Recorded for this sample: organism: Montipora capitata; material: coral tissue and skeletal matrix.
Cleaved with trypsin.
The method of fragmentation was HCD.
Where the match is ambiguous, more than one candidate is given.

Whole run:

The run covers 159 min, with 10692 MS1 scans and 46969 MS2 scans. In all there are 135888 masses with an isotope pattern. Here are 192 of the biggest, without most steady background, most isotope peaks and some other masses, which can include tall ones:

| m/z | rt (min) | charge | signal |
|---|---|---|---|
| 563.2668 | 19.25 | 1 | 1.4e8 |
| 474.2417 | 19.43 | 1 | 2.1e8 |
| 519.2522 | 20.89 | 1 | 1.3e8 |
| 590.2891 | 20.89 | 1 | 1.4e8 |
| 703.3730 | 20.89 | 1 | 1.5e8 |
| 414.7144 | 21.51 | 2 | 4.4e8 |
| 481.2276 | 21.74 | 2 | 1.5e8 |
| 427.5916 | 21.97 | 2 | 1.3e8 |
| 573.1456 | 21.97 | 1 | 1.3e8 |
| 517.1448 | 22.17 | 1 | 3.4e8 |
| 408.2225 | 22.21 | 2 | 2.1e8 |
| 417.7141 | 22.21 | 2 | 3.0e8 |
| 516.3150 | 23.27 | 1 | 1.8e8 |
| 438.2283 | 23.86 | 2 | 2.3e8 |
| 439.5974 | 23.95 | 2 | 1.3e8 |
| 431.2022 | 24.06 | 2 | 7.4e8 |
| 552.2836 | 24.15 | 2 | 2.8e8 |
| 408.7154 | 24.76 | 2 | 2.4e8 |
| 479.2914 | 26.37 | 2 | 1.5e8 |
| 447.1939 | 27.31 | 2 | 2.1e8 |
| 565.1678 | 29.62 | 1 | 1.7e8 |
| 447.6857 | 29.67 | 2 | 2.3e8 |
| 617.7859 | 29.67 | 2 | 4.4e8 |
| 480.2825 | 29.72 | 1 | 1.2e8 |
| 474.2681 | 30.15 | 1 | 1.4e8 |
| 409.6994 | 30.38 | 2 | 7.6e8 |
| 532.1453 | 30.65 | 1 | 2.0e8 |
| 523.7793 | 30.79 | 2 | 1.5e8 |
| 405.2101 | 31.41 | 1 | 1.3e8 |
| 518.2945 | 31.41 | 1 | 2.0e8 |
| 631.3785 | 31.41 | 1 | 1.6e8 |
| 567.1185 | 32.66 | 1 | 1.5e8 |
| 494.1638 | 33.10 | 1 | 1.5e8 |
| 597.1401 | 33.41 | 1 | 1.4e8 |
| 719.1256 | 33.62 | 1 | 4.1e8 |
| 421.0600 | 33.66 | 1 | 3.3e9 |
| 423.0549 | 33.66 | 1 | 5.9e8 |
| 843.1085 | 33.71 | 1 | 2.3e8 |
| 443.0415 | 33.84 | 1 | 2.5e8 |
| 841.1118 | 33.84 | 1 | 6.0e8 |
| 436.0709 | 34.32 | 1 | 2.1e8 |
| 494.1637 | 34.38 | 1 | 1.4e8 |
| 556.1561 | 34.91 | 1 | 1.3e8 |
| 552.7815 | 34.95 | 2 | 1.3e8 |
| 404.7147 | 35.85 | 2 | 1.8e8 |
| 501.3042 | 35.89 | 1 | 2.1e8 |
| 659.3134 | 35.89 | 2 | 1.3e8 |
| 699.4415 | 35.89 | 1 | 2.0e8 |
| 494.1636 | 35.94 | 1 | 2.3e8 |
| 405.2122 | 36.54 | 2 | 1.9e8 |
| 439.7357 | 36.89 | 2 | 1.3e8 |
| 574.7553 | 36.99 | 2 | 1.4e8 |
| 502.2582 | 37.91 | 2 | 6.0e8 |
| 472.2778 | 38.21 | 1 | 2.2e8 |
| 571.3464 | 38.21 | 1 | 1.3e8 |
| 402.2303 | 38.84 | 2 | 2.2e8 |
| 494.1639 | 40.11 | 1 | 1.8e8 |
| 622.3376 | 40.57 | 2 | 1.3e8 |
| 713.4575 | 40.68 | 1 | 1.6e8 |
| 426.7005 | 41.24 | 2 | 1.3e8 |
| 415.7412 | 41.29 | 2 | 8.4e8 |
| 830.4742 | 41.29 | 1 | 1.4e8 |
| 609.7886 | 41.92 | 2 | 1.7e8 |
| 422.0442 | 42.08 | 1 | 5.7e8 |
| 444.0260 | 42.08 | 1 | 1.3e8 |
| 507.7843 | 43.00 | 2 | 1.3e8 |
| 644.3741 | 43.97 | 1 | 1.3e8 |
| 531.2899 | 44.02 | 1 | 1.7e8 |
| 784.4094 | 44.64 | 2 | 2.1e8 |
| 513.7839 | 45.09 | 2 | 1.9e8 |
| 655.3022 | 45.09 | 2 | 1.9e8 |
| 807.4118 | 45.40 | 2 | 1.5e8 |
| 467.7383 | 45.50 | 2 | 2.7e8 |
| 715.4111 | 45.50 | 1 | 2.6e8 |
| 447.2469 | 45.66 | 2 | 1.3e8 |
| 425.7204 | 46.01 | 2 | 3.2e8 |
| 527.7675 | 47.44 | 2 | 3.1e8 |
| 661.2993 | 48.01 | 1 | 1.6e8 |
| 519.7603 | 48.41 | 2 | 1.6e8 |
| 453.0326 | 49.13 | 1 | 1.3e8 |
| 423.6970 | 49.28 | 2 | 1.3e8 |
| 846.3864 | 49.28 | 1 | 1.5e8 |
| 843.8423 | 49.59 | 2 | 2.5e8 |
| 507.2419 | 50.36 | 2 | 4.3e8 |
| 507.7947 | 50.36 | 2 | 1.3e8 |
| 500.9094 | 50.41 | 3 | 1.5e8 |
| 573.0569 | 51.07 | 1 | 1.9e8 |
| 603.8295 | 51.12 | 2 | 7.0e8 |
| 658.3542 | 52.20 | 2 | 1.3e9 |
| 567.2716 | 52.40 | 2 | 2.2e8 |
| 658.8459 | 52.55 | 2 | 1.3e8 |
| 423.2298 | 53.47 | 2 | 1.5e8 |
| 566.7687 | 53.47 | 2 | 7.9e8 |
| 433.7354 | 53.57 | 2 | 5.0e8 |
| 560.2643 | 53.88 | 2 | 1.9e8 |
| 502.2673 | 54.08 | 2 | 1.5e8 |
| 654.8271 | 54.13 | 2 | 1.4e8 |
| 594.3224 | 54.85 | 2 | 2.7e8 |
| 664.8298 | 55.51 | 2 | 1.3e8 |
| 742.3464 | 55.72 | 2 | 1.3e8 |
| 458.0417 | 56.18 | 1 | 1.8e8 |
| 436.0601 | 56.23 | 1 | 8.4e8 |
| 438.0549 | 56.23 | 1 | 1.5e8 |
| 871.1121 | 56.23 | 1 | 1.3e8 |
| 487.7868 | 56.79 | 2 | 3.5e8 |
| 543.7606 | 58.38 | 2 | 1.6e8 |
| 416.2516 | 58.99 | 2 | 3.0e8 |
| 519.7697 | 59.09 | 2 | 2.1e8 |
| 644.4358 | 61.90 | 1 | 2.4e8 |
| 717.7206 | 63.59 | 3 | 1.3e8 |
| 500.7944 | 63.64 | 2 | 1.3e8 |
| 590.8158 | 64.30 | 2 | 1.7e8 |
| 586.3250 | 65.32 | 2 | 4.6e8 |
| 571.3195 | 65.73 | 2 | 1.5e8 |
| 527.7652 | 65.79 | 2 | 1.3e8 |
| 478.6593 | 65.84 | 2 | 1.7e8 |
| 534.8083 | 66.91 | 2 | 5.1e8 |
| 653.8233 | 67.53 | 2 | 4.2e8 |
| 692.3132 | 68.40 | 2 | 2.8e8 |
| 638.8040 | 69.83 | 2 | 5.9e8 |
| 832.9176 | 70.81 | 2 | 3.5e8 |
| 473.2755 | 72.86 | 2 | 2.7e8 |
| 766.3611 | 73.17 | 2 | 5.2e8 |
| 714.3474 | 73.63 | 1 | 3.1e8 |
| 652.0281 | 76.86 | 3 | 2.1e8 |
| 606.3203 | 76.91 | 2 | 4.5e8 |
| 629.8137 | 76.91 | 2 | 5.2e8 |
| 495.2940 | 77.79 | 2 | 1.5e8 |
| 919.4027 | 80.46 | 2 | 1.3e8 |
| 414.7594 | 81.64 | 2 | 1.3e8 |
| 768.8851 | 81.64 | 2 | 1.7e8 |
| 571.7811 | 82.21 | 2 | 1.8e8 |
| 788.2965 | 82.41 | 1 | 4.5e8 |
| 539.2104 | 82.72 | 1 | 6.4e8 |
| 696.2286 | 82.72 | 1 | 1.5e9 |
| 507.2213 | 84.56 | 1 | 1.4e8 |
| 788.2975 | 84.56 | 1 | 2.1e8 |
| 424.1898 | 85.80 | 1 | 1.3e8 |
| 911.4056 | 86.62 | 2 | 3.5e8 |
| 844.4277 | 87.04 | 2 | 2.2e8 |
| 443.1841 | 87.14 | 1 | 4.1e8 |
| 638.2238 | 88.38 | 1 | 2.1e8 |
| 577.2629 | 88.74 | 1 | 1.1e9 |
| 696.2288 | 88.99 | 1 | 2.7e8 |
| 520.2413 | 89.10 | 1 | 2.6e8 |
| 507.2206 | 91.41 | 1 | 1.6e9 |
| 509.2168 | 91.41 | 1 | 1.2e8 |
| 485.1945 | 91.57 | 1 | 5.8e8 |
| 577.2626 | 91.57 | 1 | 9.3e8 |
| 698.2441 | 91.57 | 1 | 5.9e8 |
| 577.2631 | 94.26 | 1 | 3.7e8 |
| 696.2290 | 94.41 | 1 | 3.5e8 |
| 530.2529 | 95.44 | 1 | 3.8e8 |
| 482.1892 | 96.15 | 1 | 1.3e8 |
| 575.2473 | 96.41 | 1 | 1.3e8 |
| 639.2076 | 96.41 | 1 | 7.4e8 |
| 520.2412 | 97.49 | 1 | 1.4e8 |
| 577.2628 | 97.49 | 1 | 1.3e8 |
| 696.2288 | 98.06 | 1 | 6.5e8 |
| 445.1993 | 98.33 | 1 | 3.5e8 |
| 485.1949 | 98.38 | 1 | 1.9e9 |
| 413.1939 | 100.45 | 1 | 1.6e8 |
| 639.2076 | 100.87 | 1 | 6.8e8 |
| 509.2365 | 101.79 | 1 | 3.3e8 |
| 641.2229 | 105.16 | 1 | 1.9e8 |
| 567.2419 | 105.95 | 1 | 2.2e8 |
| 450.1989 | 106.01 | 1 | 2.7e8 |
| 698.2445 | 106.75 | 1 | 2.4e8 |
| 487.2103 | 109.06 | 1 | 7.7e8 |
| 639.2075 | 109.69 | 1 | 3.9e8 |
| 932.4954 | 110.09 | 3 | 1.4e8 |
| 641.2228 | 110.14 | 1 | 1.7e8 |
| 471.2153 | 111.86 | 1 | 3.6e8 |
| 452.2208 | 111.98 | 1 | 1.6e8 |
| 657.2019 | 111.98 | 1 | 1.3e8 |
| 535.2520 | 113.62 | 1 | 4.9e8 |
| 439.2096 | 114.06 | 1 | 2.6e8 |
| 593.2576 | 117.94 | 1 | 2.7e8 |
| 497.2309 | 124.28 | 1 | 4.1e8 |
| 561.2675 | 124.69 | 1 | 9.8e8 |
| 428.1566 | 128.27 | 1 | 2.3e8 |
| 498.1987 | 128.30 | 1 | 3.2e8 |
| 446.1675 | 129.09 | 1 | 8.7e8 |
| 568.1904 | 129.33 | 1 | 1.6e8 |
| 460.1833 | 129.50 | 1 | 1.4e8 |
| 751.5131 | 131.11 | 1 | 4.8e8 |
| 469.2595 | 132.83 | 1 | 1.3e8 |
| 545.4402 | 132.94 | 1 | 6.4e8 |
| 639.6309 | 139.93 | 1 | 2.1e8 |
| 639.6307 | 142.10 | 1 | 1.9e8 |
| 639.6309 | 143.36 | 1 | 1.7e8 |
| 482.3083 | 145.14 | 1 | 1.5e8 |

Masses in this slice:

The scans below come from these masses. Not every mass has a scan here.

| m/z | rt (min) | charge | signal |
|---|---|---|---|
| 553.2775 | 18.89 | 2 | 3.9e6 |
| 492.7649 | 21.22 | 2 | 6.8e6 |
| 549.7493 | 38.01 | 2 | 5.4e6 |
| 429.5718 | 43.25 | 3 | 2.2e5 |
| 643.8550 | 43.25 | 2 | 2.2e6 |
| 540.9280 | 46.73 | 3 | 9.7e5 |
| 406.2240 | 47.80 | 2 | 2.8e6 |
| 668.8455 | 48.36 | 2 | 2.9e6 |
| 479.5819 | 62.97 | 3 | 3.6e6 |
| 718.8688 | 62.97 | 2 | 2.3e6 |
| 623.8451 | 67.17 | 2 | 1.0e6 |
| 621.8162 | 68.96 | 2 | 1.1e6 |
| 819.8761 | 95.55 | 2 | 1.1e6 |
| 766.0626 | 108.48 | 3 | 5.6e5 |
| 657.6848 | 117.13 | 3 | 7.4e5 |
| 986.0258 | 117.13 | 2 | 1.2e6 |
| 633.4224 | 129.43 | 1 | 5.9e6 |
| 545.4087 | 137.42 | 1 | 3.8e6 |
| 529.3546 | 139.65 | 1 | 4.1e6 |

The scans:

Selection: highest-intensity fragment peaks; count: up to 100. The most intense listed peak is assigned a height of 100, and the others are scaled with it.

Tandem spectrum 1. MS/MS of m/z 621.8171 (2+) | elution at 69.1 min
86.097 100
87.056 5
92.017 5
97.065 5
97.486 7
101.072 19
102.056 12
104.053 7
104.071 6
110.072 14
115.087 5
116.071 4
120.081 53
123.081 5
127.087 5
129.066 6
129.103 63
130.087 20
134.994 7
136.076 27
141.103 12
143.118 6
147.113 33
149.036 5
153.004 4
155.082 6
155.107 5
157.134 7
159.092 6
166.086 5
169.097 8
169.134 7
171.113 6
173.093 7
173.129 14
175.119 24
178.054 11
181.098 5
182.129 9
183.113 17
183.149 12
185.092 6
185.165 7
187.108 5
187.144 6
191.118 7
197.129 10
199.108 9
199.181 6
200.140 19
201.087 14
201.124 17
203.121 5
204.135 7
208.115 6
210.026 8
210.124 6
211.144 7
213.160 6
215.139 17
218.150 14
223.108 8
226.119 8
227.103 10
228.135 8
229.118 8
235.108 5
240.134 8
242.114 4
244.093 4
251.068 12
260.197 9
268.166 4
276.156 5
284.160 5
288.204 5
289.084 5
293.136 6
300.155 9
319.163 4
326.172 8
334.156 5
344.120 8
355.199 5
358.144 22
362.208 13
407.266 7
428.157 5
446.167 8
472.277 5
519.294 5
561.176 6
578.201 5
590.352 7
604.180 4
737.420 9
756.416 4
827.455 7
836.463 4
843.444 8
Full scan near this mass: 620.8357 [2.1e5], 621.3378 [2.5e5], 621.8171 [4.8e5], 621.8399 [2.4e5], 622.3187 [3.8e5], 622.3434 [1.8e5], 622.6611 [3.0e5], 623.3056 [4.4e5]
Proposed peptide: QVM[+15.9949]MFSATLAK (strong); alternatively QVMM[+15.9949]FSATLAK (very weak)
Localization is not certain.
Peak annotations for the leading candidate:
- y1 +K, 147.113
- y2 +A, 218.150
- y6, 590.352
- y7 +F, 737.420
- b2 +QV, 228.135
- y1-H2O, 129.103
- y1-NH3, 130.087
- y2-NH3, 201.124
- b2-H2O, 210.124
- b3-NH3, 358.144
- a1, 101.072
- a2, 200.140
- L/I immonium, 86.097
- M immonium, 104.053
- F immonium, 120.081

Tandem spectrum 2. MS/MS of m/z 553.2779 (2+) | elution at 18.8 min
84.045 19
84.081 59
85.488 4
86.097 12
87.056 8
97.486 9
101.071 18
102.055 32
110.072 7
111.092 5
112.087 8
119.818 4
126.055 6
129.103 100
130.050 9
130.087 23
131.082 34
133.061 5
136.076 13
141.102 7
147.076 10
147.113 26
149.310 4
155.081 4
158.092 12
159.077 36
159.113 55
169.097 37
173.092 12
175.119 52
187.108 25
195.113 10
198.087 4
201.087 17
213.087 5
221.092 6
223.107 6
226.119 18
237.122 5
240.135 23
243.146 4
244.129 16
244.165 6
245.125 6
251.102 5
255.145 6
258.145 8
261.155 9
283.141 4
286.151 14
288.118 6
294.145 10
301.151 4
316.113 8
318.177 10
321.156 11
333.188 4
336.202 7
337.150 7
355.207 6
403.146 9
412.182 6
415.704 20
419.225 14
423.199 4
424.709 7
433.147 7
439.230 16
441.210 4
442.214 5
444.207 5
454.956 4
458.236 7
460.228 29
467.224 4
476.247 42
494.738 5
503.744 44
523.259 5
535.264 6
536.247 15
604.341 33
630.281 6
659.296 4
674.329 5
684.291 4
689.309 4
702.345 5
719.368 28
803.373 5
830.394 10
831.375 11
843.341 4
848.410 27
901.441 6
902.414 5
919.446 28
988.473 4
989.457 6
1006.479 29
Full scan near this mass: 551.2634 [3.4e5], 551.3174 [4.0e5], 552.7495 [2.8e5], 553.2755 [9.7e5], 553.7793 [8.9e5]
Proposed peptide: VSAEDKGTGNK (very strong)
Peak annotations:
- y1 +K, 147.113
- y2 +N, 261.155
- y3 +G, 318.177
- y4 +T, 419.225
- y5 +G, 476.247
- y6 +K, 604.341
- y7 +D, 719.368
- y8 +E, 848.410
- y8^2, 424.709
- y9 +A, 919.446
- y9^2, 460.228
- y10 +S, 1006.479
- y10^2, 503.744
- b2 +VS, 187.108
- b3 +A, 258.145
- b9^2, 423.199
- y1-H2O, 129.103
- y1-NH3, 130.087
- y2-H2O, 243.146
- y2-NH3, 244.129
- y3-NH3, 301.151
- y5-H2O, 458.236
- y7-NH3, 702.345
- y8-H2O, 830.394
- y8-H2O^2, 415.704
- y9-H2O, 901.441
- y9-NH3, 902.414
- y10-H2O, 988.473
- y10-NH3, 989.457
- y10-H2O^2, 494.738
- b2-H2O, 169.097
- b3-H2O, 240.135
- a2, 159.113
- internal SA-CO, 131.082
- internal SA, 159.077
- internal AE-CO, 173.092
- internal AE, 201.087
- internal SAE, 288.118
- internal AED, 316.113
- internal SAED, 403.146
- internal AEDK, 444.207
- E-H2O immonium, 84.045
- K-NH3 immonium, 84.081
- N immonium, 87.056
- E immonium, 102.055

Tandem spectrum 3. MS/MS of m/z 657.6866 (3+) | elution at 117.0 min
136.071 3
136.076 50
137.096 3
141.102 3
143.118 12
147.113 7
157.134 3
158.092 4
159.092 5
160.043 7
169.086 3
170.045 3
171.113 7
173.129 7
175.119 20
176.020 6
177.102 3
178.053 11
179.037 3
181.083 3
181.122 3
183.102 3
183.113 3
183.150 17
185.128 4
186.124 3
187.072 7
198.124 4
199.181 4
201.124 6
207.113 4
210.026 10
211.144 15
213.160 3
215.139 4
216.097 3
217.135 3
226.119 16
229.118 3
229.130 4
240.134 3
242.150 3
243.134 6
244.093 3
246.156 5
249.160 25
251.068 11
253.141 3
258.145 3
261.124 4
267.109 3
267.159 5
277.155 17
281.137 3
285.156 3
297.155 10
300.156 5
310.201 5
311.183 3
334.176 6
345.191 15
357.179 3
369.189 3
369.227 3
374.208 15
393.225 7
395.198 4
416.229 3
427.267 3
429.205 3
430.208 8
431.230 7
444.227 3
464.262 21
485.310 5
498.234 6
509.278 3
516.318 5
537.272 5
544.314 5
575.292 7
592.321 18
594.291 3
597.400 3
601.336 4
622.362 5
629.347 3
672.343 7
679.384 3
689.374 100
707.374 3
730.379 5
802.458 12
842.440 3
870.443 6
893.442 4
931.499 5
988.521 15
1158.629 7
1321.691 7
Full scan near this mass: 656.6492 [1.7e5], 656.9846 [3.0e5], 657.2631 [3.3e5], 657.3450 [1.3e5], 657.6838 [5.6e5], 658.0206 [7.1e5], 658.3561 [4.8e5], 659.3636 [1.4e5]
Proposed peptide: YLYPLYGLGELPQAFAR (very strong)
Peak annotations:
- y1 +R, 175.119
- y2 +A, 246.156
- y3 +F, 393.225
- y4 +A, 464.262
- y5 +Q, 592.321
- y6 +P, 689.374
- y6^2, 345.191
- y7 +L, 802.458
- y8 +E, 931.499
- y9 +G, 988.521
- y11 +GL, 1158.629
- y12 +Y, 1321.691
- b2 +YL, 277.155
- b4 +YP, 537.272
- b7 +LYG, 870.443
- y1-NH3, 158.092
- y2-NH3, 229.130
- y5-NH3, 575.292
- y6-NH3, 672.343
- a2, 249.160
- a4, 509.278
- a7, 842.440
- internal GL-CO, 143.118
- internal GL, 171.113
- internal PL-CO, 183.150
- internal GE, 187.072
- internal PQ-CO, 198.124
- internal PL, 211.144
- internal EL-CO, 215.139
- internal PQ, 226.119
- internal EL, 243.134
- internal YP, 261.124
- internal PQA, 297.155
- internal LGE, 300.156
- internal LYG, 334.176
- internal GLGE, 357.179
- internal LYP, 374.208
- internal PLYG, 431.230
- internal PQAF, 444.227
- internal PLYGL, 544.314
- internal PLYGLG, 601.336
- Y immonium, 136.076

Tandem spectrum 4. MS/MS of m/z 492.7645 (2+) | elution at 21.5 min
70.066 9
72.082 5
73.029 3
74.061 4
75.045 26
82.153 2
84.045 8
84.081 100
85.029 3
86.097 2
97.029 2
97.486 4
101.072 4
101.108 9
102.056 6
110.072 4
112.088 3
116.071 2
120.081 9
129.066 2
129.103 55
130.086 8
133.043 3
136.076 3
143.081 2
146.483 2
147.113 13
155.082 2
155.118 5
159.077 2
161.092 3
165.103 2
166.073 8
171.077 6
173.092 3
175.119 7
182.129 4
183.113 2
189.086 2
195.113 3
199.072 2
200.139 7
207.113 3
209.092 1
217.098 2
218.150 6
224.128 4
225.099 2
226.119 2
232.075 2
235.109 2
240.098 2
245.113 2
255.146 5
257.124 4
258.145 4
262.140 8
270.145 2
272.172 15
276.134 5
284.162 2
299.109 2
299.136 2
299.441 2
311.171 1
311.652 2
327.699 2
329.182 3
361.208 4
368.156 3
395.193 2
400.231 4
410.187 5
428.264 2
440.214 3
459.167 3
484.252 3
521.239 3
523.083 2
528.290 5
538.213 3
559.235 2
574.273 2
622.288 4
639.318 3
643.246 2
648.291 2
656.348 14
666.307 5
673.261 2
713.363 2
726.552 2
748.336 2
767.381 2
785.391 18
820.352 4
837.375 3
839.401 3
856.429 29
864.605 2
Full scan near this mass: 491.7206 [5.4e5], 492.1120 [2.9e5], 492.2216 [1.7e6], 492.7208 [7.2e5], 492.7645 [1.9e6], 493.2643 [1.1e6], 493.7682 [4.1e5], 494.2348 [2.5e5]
Proposed peptide: KAEQQQPR (very strong)
Peak annotations:
- y1 +R, 175.119
- y2 +P, 272.172
- y3 +Q, 400.231
- y4 +Q, 528.290
- y5 +Q, 656.348
- y6 +E, 785.391
- y7 +A, 856.429
- b2 +KA, 200.139
- b3 +E, 329.182
- b6 +QQQ, 713.363
- y2-NH3, 255.146
- y5-NH3, 639.318
- y6-H2O, 767.381
- y7-NH3, 839.401
- b2-H2O, 182.129
- b2-NH3, 183.113
- b3-H2O, 311.171
- b4-NH3, 440.214
- a1, 101.108
- p-NH3^2, 484.252
- P immonium, 70.066
- E-H2O immonium, 84.045
- K-NH3 immonium, 84.081
- Q immonium, 101.072
- E immonium, 102.056
- R-NH3 immonium, 112.088

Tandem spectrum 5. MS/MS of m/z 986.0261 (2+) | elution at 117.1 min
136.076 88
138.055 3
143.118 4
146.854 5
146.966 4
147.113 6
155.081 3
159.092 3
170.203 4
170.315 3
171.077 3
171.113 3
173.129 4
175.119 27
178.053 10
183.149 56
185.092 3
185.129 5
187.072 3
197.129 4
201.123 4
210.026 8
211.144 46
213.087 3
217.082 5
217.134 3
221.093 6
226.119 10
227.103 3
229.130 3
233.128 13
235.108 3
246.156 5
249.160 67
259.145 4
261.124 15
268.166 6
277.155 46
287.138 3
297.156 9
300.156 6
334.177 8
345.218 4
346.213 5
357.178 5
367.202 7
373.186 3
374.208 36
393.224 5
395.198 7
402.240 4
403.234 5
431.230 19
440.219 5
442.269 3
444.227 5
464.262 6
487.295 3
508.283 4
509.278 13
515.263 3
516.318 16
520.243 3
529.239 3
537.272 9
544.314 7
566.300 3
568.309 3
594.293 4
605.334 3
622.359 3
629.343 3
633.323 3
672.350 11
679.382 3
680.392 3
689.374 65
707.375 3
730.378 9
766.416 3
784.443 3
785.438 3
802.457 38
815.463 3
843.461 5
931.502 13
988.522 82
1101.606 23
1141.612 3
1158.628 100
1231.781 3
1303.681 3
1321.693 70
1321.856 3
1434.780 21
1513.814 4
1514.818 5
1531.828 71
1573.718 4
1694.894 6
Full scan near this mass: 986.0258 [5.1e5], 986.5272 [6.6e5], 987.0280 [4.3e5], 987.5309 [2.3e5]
The same neutral mass as scan 3, in a different charge state and at about the same time. Recurring here: scan 3's y3, y4, y6, y7, y8, y9, y11 and y12.
Proposed peptide: YLYPLYGLGELPQAFAR (very strong)
Peak annotations:
- y1 +R, 175.119
- y2 +A, 246.156
- y3 +F, 393.224
- y4 +A, 464.262
- y6 +PQ, 689.374
- y7 +L, 802.457
- y8 +E, 931.502
- y9 +G, 988.522
- y10 +L, 1101.606
- y11 +G, 1158.628
- y12 +Y, 1321.693
- y13 +L, 1434.780
- y14 +P, 1531.828
- y14^2, 766.416
- y15 +Y, 1694.894
- b2 +YL, 277.155
- b3 +Y, 440.219
- b4 +P, 537.272
- y2-NH3, 229.130
- y6-NH3, 672.350
- y7-NH3, 785.438
- y12-H2O, 1303.681
- y14-H2O, 1513.814
- b2-H2O, 259.145
- a2, 249.160
- a4, 509.278
- internal GL-CO, 143.118
- internal GL, 171.113
- internal PL-CO, 183.149
- internal GE, 187.072
- internal PL, 211.144
- internal YG, 221.093
- internal PQ, 226.119
- internal YP-CO, 233.128
- internal YP, 261.124
- internal PQA, 297.156
- internal LGE, 300.156
- internal LYG, 334.177
- internal GLGE, 357.178
- internal LYP, 374.208
- internal PLYG, 431.230
- internal PQAF, 444.227
- internal LYPL, 487.295
- internal PQAFA, 515.263
- internal PLYGL, 544.314
- Y immonium, 136.076
- y14-H2O M+1, 1514.818

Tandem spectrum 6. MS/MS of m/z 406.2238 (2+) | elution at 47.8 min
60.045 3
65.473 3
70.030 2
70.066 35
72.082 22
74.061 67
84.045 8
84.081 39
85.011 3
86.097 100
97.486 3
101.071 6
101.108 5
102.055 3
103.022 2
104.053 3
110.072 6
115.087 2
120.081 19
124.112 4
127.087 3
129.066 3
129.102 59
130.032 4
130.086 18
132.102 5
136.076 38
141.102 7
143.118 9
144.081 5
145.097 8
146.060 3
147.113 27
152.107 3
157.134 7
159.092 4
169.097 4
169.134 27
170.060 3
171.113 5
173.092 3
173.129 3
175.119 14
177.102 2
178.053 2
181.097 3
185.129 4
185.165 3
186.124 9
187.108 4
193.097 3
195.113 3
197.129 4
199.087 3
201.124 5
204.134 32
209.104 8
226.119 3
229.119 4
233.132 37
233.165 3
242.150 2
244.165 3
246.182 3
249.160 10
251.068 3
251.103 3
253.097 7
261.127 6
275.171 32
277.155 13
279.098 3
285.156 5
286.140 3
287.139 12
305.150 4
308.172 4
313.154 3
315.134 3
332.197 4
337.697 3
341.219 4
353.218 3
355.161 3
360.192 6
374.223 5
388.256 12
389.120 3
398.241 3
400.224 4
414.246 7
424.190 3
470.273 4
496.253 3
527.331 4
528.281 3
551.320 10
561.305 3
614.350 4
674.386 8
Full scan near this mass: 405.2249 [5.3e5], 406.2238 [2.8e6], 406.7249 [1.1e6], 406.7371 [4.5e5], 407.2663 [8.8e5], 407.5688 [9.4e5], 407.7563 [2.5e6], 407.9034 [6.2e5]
Proposed peptide: M[+15.9949]IYLAGK (strong)
Peak annotations:
- y1 +K, 147.113
- y2 +G, 204.134
- y3 +A, 275.171
- y4 +L, 388.256
- y5 +Y, 551.320
- b2 +M[+15.9949]I, 261.127
- b3 +Y, 424.190
- y1-H2O, 129.102
- y1-NH3, 130.086
- y2-H2O, 186.124
- y2-NH3, 187.108
- b2-CH4SO, 197.129
- b3-CH4SO, 360.192
- a2, 233.132
- p-CH4SO^2, 374.223
- internal LAG, 242.150
- K-NH3 immonium, 84.081
- L/I immonium, 86.097
- K immonium, 101.108
- M immonium, 104.053
- Y immonium, 136.076

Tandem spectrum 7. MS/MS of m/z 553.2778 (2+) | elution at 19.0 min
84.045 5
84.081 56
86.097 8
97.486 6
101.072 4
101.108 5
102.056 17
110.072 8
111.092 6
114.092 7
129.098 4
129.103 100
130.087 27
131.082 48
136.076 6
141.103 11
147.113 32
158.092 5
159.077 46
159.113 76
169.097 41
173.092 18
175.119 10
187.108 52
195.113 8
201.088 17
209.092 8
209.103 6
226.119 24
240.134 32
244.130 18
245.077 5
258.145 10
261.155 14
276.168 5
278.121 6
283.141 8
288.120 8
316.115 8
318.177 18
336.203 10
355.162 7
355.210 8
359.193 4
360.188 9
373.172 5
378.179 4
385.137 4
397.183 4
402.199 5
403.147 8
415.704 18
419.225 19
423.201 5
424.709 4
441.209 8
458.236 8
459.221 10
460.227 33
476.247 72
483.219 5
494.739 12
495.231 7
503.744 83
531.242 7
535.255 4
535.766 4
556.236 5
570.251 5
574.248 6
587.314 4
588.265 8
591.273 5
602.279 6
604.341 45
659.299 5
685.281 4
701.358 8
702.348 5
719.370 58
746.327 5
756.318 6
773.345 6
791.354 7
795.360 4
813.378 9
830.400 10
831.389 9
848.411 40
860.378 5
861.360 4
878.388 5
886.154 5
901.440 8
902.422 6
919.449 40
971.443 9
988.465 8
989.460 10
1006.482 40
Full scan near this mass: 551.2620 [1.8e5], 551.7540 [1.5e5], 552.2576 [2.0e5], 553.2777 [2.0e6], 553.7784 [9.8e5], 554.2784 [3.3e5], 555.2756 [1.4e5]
Same precursor as scan 2 and at about the same time. Shared peaks include that scan's y6, y7, y8, y8^2, y9, y9^2, y10 and y10^2.
Proposed peptide: VSAEDKGTGNK (very strong)
Peak annotations:
- y1 +K, 147.113
- y2 +N, 261.155
- y3 +G, 318.177
- y4 +T, 419.225
- y5 +G, 476.247
- y6 +K, 604.341
- y7 +D, 719.370
- y7^2, 360.188
- y8 +E, 848.411
- y8^2, 424.709
- y9 +A, 919.449
- y9^2, 460.227
- y10 +S, 1006.482
- y10^2, 503.744
- b2 +VS, 187.108
- b3 +A, 258.145
- b9^2, 423.201
- y1-H2O, 129.103
- y1-NH3, 130.087
- y2-NH3, 244.130
- y4-NH3, 402.199
- y5-H2O, 458.236
- y5-NH3, 459.221
- y6-NH3, 587.314
- y7-H2O, 701.358
- y7-NH3, 702.348
- y8-H2O, 830.400
- y8-NH3, 831.389
- y8-H2O^2, 415.704
- y9-H2O, 901.440
- y9-NH3, 902.422
- y10-H2O, 988.465
- y10-NH3, 989.460
- y10-H2O^2, 494.739
- y10-NH3^2, 495.231
- b2-H2O, 169.097
- b3-H2O, 240.134
- a2, 159.113
- internal SA-CO, 131.082
- internal SA, 159.077
- internal AE-CO, 173.092
- internal AE, 201.088
- internal ED, 245.077
- internal SAE, 288.120
- internal AED, 316.115
- internal EDK-H2O, 355.162
- internal EDK, 373.172
- internal SAED, 403.147
- E-H2O immonium, 84.045
- K-NH3 immonium, 84.081
- K immonium, 101.108
- E immonium, 102.056

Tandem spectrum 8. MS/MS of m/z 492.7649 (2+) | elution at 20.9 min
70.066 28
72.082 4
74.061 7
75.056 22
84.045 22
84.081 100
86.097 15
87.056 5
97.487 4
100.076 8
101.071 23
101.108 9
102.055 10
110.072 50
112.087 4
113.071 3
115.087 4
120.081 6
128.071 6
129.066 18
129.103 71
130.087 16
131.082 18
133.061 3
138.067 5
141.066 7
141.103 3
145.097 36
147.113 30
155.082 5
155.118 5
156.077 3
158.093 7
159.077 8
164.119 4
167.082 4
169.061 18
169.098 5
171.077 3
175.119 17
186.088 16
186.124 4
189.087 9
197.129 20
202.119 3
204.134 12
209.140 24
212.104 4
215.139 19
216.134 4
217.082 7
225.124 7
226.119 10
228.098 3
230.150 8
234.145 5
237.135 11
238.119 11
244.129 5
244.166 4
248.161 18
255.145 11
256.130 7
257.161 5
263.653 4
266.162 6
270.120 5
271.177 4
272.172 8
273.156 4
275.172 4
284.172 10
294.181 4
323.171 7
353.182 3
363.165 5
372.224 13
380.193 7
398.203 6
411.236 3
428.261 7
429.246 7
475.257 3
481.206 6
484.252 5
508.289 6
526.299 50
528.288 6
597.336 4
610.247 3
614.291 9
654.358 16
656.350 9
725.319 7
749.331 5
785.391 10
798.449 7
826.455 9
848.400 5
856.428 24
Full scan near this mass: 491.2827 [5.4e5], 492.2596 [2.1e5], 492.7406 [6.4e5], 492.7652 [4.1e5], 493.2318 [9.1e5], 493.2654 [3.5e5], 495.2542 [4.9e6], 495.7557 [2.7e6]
Same precursor as scan 4. The peaks in common include scan 4's y1, y2, y4, y5, y6 and y7.
Proposed peptide: KAEQQQPR (strong)
Peak annotations:
- y1 +R, 175.119
- y2 +P, 272.172
- y4 +QQ, 528.288
- y5 +Q, 656.350
- y6 +E, 785.391
- y7 +A, 856.428
- y1-NH3, 158.093
- y2-NH3, 255.145
- a1, 101.108
- p-NH3^2, 484.252
- P immonium, 70.066
- E-H2O immonium, 84.045
- K-NH3 immonium, 84.081
- Q immonium, 101.071
- E immonium, 102.055
- R-NH3 immonium, 112.087

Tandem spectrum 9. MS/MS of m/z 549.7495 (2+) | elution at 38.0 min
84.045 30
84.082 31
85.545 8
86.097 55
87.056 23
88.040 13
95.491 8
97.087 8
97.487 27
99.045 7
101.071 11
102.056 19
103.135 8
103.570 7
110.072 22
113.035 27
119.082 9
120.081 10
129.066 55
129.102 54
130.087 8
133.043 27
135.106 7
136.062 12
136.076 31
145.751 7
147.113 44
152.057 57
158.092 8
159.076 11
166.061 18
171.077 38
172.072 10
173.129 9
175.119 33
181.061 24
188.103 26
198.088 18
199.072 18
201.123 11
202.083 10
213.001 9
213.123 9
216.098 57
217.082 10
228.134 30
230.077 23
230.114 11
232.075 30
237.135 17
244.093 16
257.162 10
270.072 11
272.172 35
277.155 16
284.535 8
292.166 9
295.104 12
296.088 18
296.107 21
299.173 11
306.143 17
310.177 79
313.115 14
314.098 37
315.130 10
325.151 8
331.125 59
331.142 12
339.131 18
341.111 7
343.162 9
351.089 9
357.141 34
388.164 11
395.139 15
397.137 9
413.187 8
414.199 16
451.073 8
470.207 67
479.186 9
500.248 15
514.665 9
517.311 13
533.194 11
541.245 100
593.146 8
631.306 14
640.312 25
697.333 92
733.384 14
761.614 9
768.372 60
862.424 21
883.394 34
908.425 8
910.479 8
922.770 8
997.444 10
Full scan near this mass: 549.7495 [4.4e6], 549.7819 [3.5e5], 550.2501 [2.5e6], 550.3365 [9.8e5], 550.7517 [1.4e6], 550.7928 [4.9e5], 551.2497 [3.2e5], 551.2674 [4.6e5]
Proposed peptide: TNDAGVAC[+57.0215]YK (very strong)
Peak annotations:
- y1 +K, 147.113
- y2 +Y, 310.177
- y3 +C[+57.0215], 470.207
- y4 +A, 541.245
- y5 +V, 640.312
- y6 +G, 697.333
- y7 +A, 768.372
- y8 +D, 883.394
- y9 +N, 997.444
- b2 +TN, 216.098
- b3 +D, 331.125
- y1-H2O, 129.102
- y1-NH3, 130.087
- y2-H2O, 292.166
- b2-H2O, 198.088
- b2-NH3, 199.072
- b3-H2O, 313.115
- b3-NH3, 314.098
- a2, 188.103
- internal AGV, 228.134
- internal DAG, 244.093
- internal AGVA, 299.173
- internal VAC[+57.0215], 331.142
- internal DAGV, 343.162
- internal GVAC[+57.0215], 388.164
- internal AC[+57.0215]Y, 395.139
- K-NH3 immonium, 84.082
- N immonium, 87.056
- D immonium, 88.040
- C(cam) immonium, 133.043
- Y immonium, 136.076

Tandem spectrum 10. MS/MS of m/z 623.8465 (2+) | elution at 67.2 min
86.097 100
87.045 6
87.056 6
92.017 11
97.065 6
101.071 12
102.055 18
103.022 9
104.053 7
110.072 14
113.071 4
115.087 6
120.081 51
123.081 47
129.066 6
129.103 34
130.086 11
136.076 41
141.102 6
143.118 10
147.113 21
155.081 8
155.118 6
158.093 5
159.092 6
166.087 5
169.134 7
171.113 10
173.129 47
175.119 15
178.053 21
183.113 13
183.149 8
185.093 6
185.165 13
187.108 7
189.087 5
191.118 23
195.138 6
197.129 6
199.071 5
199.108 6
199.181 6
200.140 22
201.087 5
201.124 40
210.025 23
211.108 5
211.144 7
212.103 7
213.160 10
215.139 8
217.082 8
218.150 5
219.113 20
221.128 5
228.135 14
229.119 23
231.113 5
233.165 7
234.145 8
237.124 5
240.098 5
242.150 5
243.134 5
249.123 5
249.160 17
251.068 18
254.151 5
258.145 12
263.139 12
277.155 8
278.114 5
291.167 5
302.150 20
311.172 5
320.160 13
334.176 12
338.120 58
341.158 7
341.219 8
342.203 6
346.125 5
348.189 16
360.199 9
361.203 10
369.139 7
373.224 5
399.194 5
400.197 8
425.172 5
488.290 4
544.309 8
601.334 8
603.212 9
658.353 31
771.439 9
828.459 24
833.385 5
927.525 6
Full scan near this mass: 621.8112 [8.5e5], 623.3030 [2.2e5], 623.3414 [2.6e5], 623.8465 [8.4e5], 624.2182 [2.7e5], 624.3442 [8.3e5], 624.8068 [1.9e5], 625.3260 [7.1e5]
Proposed peptide: AFTVGIGGPVGSGK (very strong)
Peak annotations:
- y1 +K, 147.113
- y3 +SG, 291.167
- y4 +G, 348.189
- y6 +PV, 544.309
- y7 +G, 601.334
- y8 +G, 658.353
- y9 +I, 771.439
- y10 +G, 828.459
- y11 +V, 927.525
- b2 +AF, 219.113
- b3 +T, 320.160
- y1-H2O, 129.103
- y1-NH3, 130.086
- y2-NH3, 187.108
- b3-H2O, 302.150
- a2, 191.118
- internal GGP, 212.103
- internal GIG, 228.135
- internal GPV, 254.151
- internal TVG, 258.145
- internal GGPV, 311.172
- L/I immonium, 86.097
- F immonium, 120.081

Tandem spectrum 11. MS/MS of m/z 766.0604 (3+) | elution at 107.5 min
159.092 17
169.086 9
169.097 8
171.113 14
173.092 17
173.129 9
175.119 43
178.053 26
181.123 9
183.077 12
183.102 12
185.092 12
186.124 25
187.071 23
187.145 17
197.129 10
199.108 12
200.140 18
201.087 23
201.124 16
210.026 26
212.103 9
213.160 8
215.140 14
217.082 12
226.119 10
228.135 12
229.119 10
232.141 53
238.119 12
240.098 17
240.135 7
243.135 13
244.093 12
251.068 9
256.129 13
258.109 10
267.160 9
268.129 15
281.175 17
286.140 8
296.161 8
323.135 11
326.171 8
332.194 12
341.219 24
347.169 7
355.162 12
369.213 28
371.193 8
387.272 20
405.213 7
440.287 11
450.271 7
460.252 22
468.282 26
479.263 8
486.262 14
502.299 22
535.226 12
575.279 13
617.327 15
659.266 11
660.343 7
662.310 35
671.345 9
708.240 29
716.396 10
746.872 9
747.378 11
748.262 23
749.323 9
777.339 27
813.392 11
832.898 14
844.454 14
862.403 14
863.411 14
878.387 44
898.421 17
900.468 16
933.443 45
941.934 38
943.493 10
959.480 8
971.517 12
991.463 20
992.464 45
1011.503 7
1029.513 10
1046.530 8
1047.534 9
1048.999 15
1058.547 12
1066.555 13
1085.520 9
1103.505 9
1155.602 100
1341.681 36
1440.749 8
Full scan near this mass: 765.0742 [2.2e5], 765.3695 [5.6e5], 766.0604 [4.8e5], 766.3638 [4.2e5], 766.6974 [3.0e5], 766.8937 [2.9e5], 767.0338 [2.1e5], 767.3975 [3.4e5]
Proposed peptide: GGGESVPTGLVWPSPEAEEKLR with an M+1 precursor (strong)
Peak annotations:
- y1 +R, 175.119
- y8, 971.517
- y8^2, 486.262
- y9 +S, 1058.547
- y10 +P, 1155.602
- y11 +W, 1341.681
- y11^2, 671.345
- y12 +V, 1440.749
- y3-NH3^2, 200.140
- W immonium, 159.092

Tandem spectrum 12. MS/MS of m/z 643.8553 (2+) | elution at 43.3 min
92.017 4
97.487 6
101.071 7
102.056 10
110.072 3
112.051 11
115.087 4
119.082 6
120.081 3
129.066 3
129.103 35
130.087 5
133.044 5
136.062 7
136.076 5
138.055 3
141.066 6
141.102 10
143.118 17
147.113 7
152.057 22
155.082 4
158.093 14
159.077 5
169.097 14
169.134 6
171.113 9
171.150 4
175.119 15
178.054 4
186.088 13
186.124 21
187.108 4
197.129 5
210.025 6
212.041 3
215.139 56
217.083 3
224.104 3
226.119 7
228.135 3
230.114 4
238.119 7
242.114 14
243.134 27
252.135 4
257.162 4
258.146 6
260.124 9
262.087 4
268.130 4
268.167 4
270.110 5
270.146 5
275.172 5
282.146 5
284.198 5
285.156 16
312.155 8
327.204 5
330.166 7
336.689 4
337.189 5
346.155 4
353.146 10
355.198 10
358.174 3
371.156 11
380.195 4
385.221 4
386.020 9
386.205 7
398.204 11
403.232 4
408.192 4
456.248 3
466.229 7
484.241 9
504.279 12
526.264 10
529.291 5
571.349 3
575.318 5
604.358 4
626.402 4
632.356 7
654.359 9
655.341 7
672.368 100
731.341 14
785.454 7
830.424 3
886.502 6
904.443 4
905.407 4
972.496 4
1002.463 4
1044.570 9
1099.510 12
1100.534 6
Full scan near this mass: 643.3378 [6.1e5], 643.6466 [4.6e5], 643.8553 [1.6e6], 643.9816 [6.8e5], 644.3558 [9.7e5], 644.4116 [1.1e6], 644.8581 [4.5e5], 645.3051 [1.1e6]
Proposed peptide: IESATIPATQQK (very strong)
Peak annotations:
- y1 +K, 147.113
- y2 +Q, 275.172
- y3 +Q, 403.232
- y4 +T, 504.279
- y5 +A, 575.318
- y6 +P, 672.368
- y6^2, 336.689
- y7 +I, 785.454
- y8 +T, 886.502
- y10 +SA, 1044.570
- b2 +IE, 243.134
- b3 +S, 330.166
- y1-H2O, 129.103
- y1-NH3, 130.087
- y2-H2O, 257.162
- y2-NH3, 258.146
- y3-H2O, 385.221
- y3-NH3, 386.205
- y6-H2O, 654.359
- y6-NH3, 655.341
- b3-H2O, 312.155
- b5-H2O, 484.241
- a2, 215.139
- internal SAT-H2O, 242.114
- internal PAT-H2O, 252.135
- internal SAT, 260.124
- internal PAT, 270.146
- internal TQQ, 358.174
- internal PATQ, 398.204
- internal PATQQ, 526.264
- Q immonium, 101.071
- E immonium, 102.056

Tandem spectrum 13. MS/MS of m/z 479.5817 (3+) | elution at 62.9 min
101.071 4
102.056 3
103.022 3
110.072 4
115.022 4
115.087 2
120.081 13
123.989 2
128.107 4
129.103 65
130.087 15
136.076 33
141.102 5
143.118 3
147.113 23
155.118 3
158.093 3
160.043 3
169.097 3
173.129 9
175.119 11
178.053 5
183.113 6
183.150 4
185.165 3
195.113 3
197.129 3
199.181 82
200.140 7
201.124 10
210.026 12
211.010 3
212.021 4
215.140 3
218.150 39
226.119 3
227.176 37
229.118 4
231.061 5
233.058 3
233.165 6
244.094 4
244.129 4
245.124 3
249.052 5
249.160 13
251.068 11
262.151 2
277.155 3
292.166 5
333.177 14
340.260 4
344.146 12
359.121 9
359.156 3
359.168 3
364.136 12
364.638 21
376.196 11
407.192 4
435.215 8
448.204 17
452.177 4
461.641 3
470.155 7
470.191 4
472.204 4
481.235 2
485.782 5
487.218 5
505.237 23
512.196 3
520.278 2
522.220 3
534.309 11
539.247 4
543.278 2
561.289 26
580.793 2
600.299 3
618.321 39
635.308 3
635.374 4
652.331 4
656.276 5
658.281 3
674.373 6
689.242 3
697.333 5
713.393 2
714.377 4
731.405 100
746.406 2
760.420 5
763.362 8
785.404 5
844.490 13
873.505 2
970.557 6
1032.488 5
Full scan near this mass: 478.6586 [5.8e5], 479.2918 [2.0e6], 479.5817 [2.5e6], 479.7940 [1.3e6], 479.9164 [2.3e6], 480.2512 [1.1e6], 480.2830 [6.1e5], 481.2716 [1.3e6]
Proposed peptide: LYKDDQILDDAK (very strong)
Peak annotations:
- y1 +K, 147.113
- y2 +A, 218.150
- y3 +D, 333.177
- y4 +D, 448.204
- y5 +L, 561.289
- y6 +I, 674.373
- y9 +DDQ, 1032.488
- y10^2 +K, 580.793
- b2 +LY, 277.155
- b4 +KD, 520.278
- b5 +D, 635.308
- b6 +Q, 763.362
- y1-H2O, 129.103
- y1-NH3, 130.087
- y2-H2O, 200.140
- y2-NH3, 201.124
- y5-H2O, 543.278
- y7-NH3, 785.404
- a2, 249.160
- internal LDD, 344.146
- internal DDQ, 359.121
- internal KDD, 359.156
- internal YKD, 407.192
- internal DDQI, 472.204
- internal KDDQ, 487.218
- internal YKDD, 522.220
- Q immonium, 101.071
- Y immonium, 136.076

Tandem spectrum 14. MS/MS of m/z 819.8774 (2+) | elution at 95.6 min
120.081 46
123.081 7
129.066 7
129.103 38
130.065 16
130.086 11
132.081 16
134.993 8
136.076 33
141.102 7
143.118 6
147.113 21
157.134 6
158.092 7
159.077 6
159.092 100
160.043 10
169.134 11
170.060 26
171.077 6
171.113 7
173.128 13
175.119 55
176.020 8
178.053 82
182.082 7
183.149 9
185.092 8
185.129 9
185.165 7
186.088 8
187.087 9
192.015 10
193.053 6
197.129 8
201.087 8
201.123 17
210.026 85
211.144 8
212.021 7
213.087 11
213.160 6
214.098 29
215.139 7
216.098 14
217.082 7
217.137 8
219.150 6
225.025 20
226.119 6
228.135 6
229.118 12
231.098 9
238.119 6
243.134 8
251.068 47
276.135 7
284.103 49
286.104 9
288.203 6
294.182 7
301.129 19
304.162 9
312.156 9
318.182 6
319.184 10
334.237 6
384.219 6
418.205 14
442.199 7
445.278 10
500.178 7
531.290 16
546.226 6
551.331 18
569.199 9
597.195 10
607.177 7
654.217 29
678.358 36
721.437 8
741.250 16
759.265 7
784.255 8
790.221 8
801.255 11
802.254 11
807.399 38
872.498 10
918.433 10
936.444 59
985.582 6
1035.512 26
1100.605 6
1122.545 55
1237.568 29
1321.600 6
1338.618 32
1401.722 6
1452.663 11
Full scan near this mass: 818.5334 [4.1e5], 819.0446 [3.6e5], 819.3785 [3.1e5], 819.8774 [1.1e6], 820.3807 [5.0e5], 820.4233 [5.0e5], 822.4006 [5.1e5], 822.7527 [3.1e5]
Proposed peptide: WNTDSVEEFLNER (very strong)
Peak annotations:
- y1 +R, 175.119
- y2 +E, 304.162
- y3 +N, 418.205
- y4 +L, 531.290
- y5 +F, 678.358
- y6 +E, 807.399
- y7 +E, 936.444
- y8 +V, 1035.512
- y9 +S, 1122.545
- y10 +D, 1237.568
- y11 +T, 1338.618
- y12 +N, 1452.663
- b2 +WN, 301.129
- y1-NH3, 158.092
- y7-H2O, 918.433
- y11-NH3, 1321.600
- b2-NH3, 284.103
- b4-NH3, 500.178
- F immonium, 120.081
- W immonium, 159.092

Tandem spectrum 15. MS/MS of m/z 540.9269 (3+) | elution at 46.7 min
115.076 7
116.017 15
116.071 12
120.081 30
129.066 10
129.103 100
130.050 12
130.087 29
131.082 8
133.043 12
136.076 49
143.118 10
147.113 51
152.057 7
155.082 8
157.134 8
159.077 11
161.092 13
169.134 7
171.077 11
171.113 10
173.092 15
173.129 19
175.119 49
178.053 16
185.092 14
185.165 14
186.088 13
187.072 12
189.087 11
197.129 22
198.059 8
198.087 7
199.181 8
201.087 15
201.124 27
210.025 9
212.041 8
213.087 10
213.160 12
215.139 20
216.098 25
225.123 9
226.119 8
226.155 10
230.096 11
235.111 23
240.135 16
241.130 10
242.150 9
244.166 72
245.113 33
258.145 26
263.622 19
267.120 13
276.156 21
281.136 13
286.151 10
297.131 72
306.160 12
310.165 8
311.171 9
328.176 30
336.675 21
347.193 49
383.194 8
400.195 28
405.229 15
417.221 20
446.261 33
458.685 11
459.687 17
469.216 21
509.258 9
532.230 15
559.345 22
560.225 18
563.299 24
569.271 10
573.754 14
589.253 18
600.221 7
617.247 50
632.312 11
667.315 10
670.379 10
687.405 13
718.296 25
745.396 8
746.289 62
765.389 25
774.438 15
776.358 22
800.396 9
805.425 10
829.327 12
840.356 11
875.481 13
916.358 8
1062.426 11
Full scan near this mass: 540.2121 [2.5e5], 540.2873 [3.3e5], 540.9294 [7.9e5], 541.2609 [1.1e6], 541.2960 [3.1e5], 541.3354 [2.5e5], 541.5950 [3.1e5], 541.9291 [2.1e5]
Proposed peptide: RENC[+57.0215]GETSQIVAEK (very strong)
Peak annotations:
- y1 +K, 147.113
- y2 +E, 276.156
- y3 +A, 347.193
- y4 +V, 446.261
- y5 +I, 559.345
- y6 +Q, 687.405
- y7 +S, 774.438
- y8 +T, 875.481
- b2 +RE, 286.151
- b3 +N, 400.195
- b4 +C[+57.0215], 560.225
- b5 +G, 617.247
- b6 +E, 746.289
- b9 +TSQ, 1062.426
- y1-H2O, 129.103
- y1-NH3, 130.087
- y2-H2O, 258.145
- y6-NH3, 670.379
- b5-NH3, 600.221
- b7-H2O, 829.327
- b8-H2O, 916.358
- b8-H2O^2, 458.685
- a4, 532.230
- a5, 589.253
- a6, 718.296
- C(cam) immonium, 133.043

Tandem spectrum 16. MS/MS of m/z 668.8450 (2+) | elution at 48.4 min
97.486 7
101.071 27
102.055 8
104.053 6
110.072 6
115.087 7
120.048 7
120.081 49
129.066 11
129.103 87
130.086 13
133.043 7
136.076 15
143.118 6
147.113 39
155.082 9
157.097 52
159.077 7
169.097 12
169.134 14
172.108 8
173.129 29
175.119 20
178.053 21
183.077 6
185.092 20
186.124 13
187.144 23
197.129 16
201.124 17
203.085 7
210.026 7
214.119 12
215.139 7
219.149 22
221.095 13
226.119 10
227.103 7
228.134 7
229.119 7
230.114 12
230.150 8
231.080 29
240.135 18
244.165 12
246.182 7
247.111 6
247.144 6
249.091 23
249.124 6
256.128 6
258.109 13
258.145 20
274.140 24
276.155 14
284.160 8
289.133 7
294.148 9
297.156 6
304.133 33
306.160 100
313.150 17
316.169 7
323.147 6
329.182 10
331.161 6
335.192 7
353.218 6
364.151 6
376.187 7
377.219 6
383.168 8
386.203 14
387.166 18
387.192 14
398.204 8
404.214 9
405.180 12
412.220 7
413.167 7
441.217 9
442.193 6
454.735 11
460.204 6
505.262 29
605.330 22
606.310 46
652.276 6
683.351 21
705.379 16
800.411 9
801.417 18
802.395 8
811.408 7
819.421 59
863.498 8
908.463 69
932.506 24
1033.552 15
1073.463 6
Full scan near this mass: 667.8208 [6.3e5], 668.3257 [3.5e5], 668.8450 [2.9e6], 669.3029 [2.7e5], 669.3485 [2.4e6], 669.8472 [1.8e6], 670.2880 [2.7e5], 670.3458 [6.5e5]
Proposed peptide: GVM[+15.9949]TINVTTQEK (very strong)
Peak annotations:
- y1 +K, 147.113
- y2 +E, 276.155
- y3 +Q, 404.214
- y4 +T, 505.262
- y5 +T, 606.310
- y6 +V, 705.379
- y7 +N, 819.421
- y8 +I, 932.506
- y9 +T, 1033.552
- b2 +GV, 157.097
- b3 +M[+15.9949], 304.133
- b4 +T, 405.180
- y1-NH3, 130.086
- y2-H2O, 258.145
- y3-H2O, 386.203
- y3-NH3, 387.192
- y7-H2O, 801.417
- y7-NH3, 802.395
- b3-CH4SO, 240.135
- b4-H2O, 387.166
- a2, 129.103
- internal TTQ-H2O, 313.150
- internal TIN, 329.182
- internal TTQ, 331.161
- internal TTQE, 460.204
- Q immonium, 101.071
- E immonium, 102.055
- M immonium, 104.053

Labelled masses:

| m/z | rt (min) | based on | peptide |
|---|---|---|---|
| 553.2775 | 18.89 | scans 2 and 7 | VSAEDKGTGNK |
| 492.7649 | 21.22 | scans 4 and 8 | KAEQQQPR |
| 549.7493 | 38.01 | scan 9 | TNDAGVAC[+57.0215]YK |
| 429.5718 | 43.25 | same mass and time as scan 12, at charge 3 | IESATIPATQQK |
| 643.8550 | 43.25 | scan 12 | IESATIPATQQK |
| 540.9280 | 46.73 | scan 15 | RENC[+57.0215]GETSQIVAEK |
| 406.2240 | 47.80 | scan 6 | M[+15.9949]IYLAGK |
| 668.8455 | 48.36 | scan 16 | GVM[+15.9949]TINVTTQEK |
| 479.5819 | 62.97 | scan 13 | LYKDDQILDDAK |
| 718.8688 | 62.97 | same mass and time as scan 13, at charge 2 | LYKDDQILDDAK |
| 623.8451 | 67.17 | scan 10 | AFTVGIGGPVGSGK |
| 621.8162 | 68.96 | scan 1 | QVM[+15.9949]MFSATLAK (site uncertain) |
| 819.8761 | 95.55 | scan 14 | WNTDSVEEFLNER |
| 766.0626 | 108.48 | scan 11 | GGGESVPTGLVWPSPEAEEKLR with an M+1 precursor |
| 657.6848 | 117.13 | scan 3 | YLYPLYGLGELPQAFAR |
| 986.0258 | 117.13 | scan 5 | YLYPLYGLGELPQAFAR |
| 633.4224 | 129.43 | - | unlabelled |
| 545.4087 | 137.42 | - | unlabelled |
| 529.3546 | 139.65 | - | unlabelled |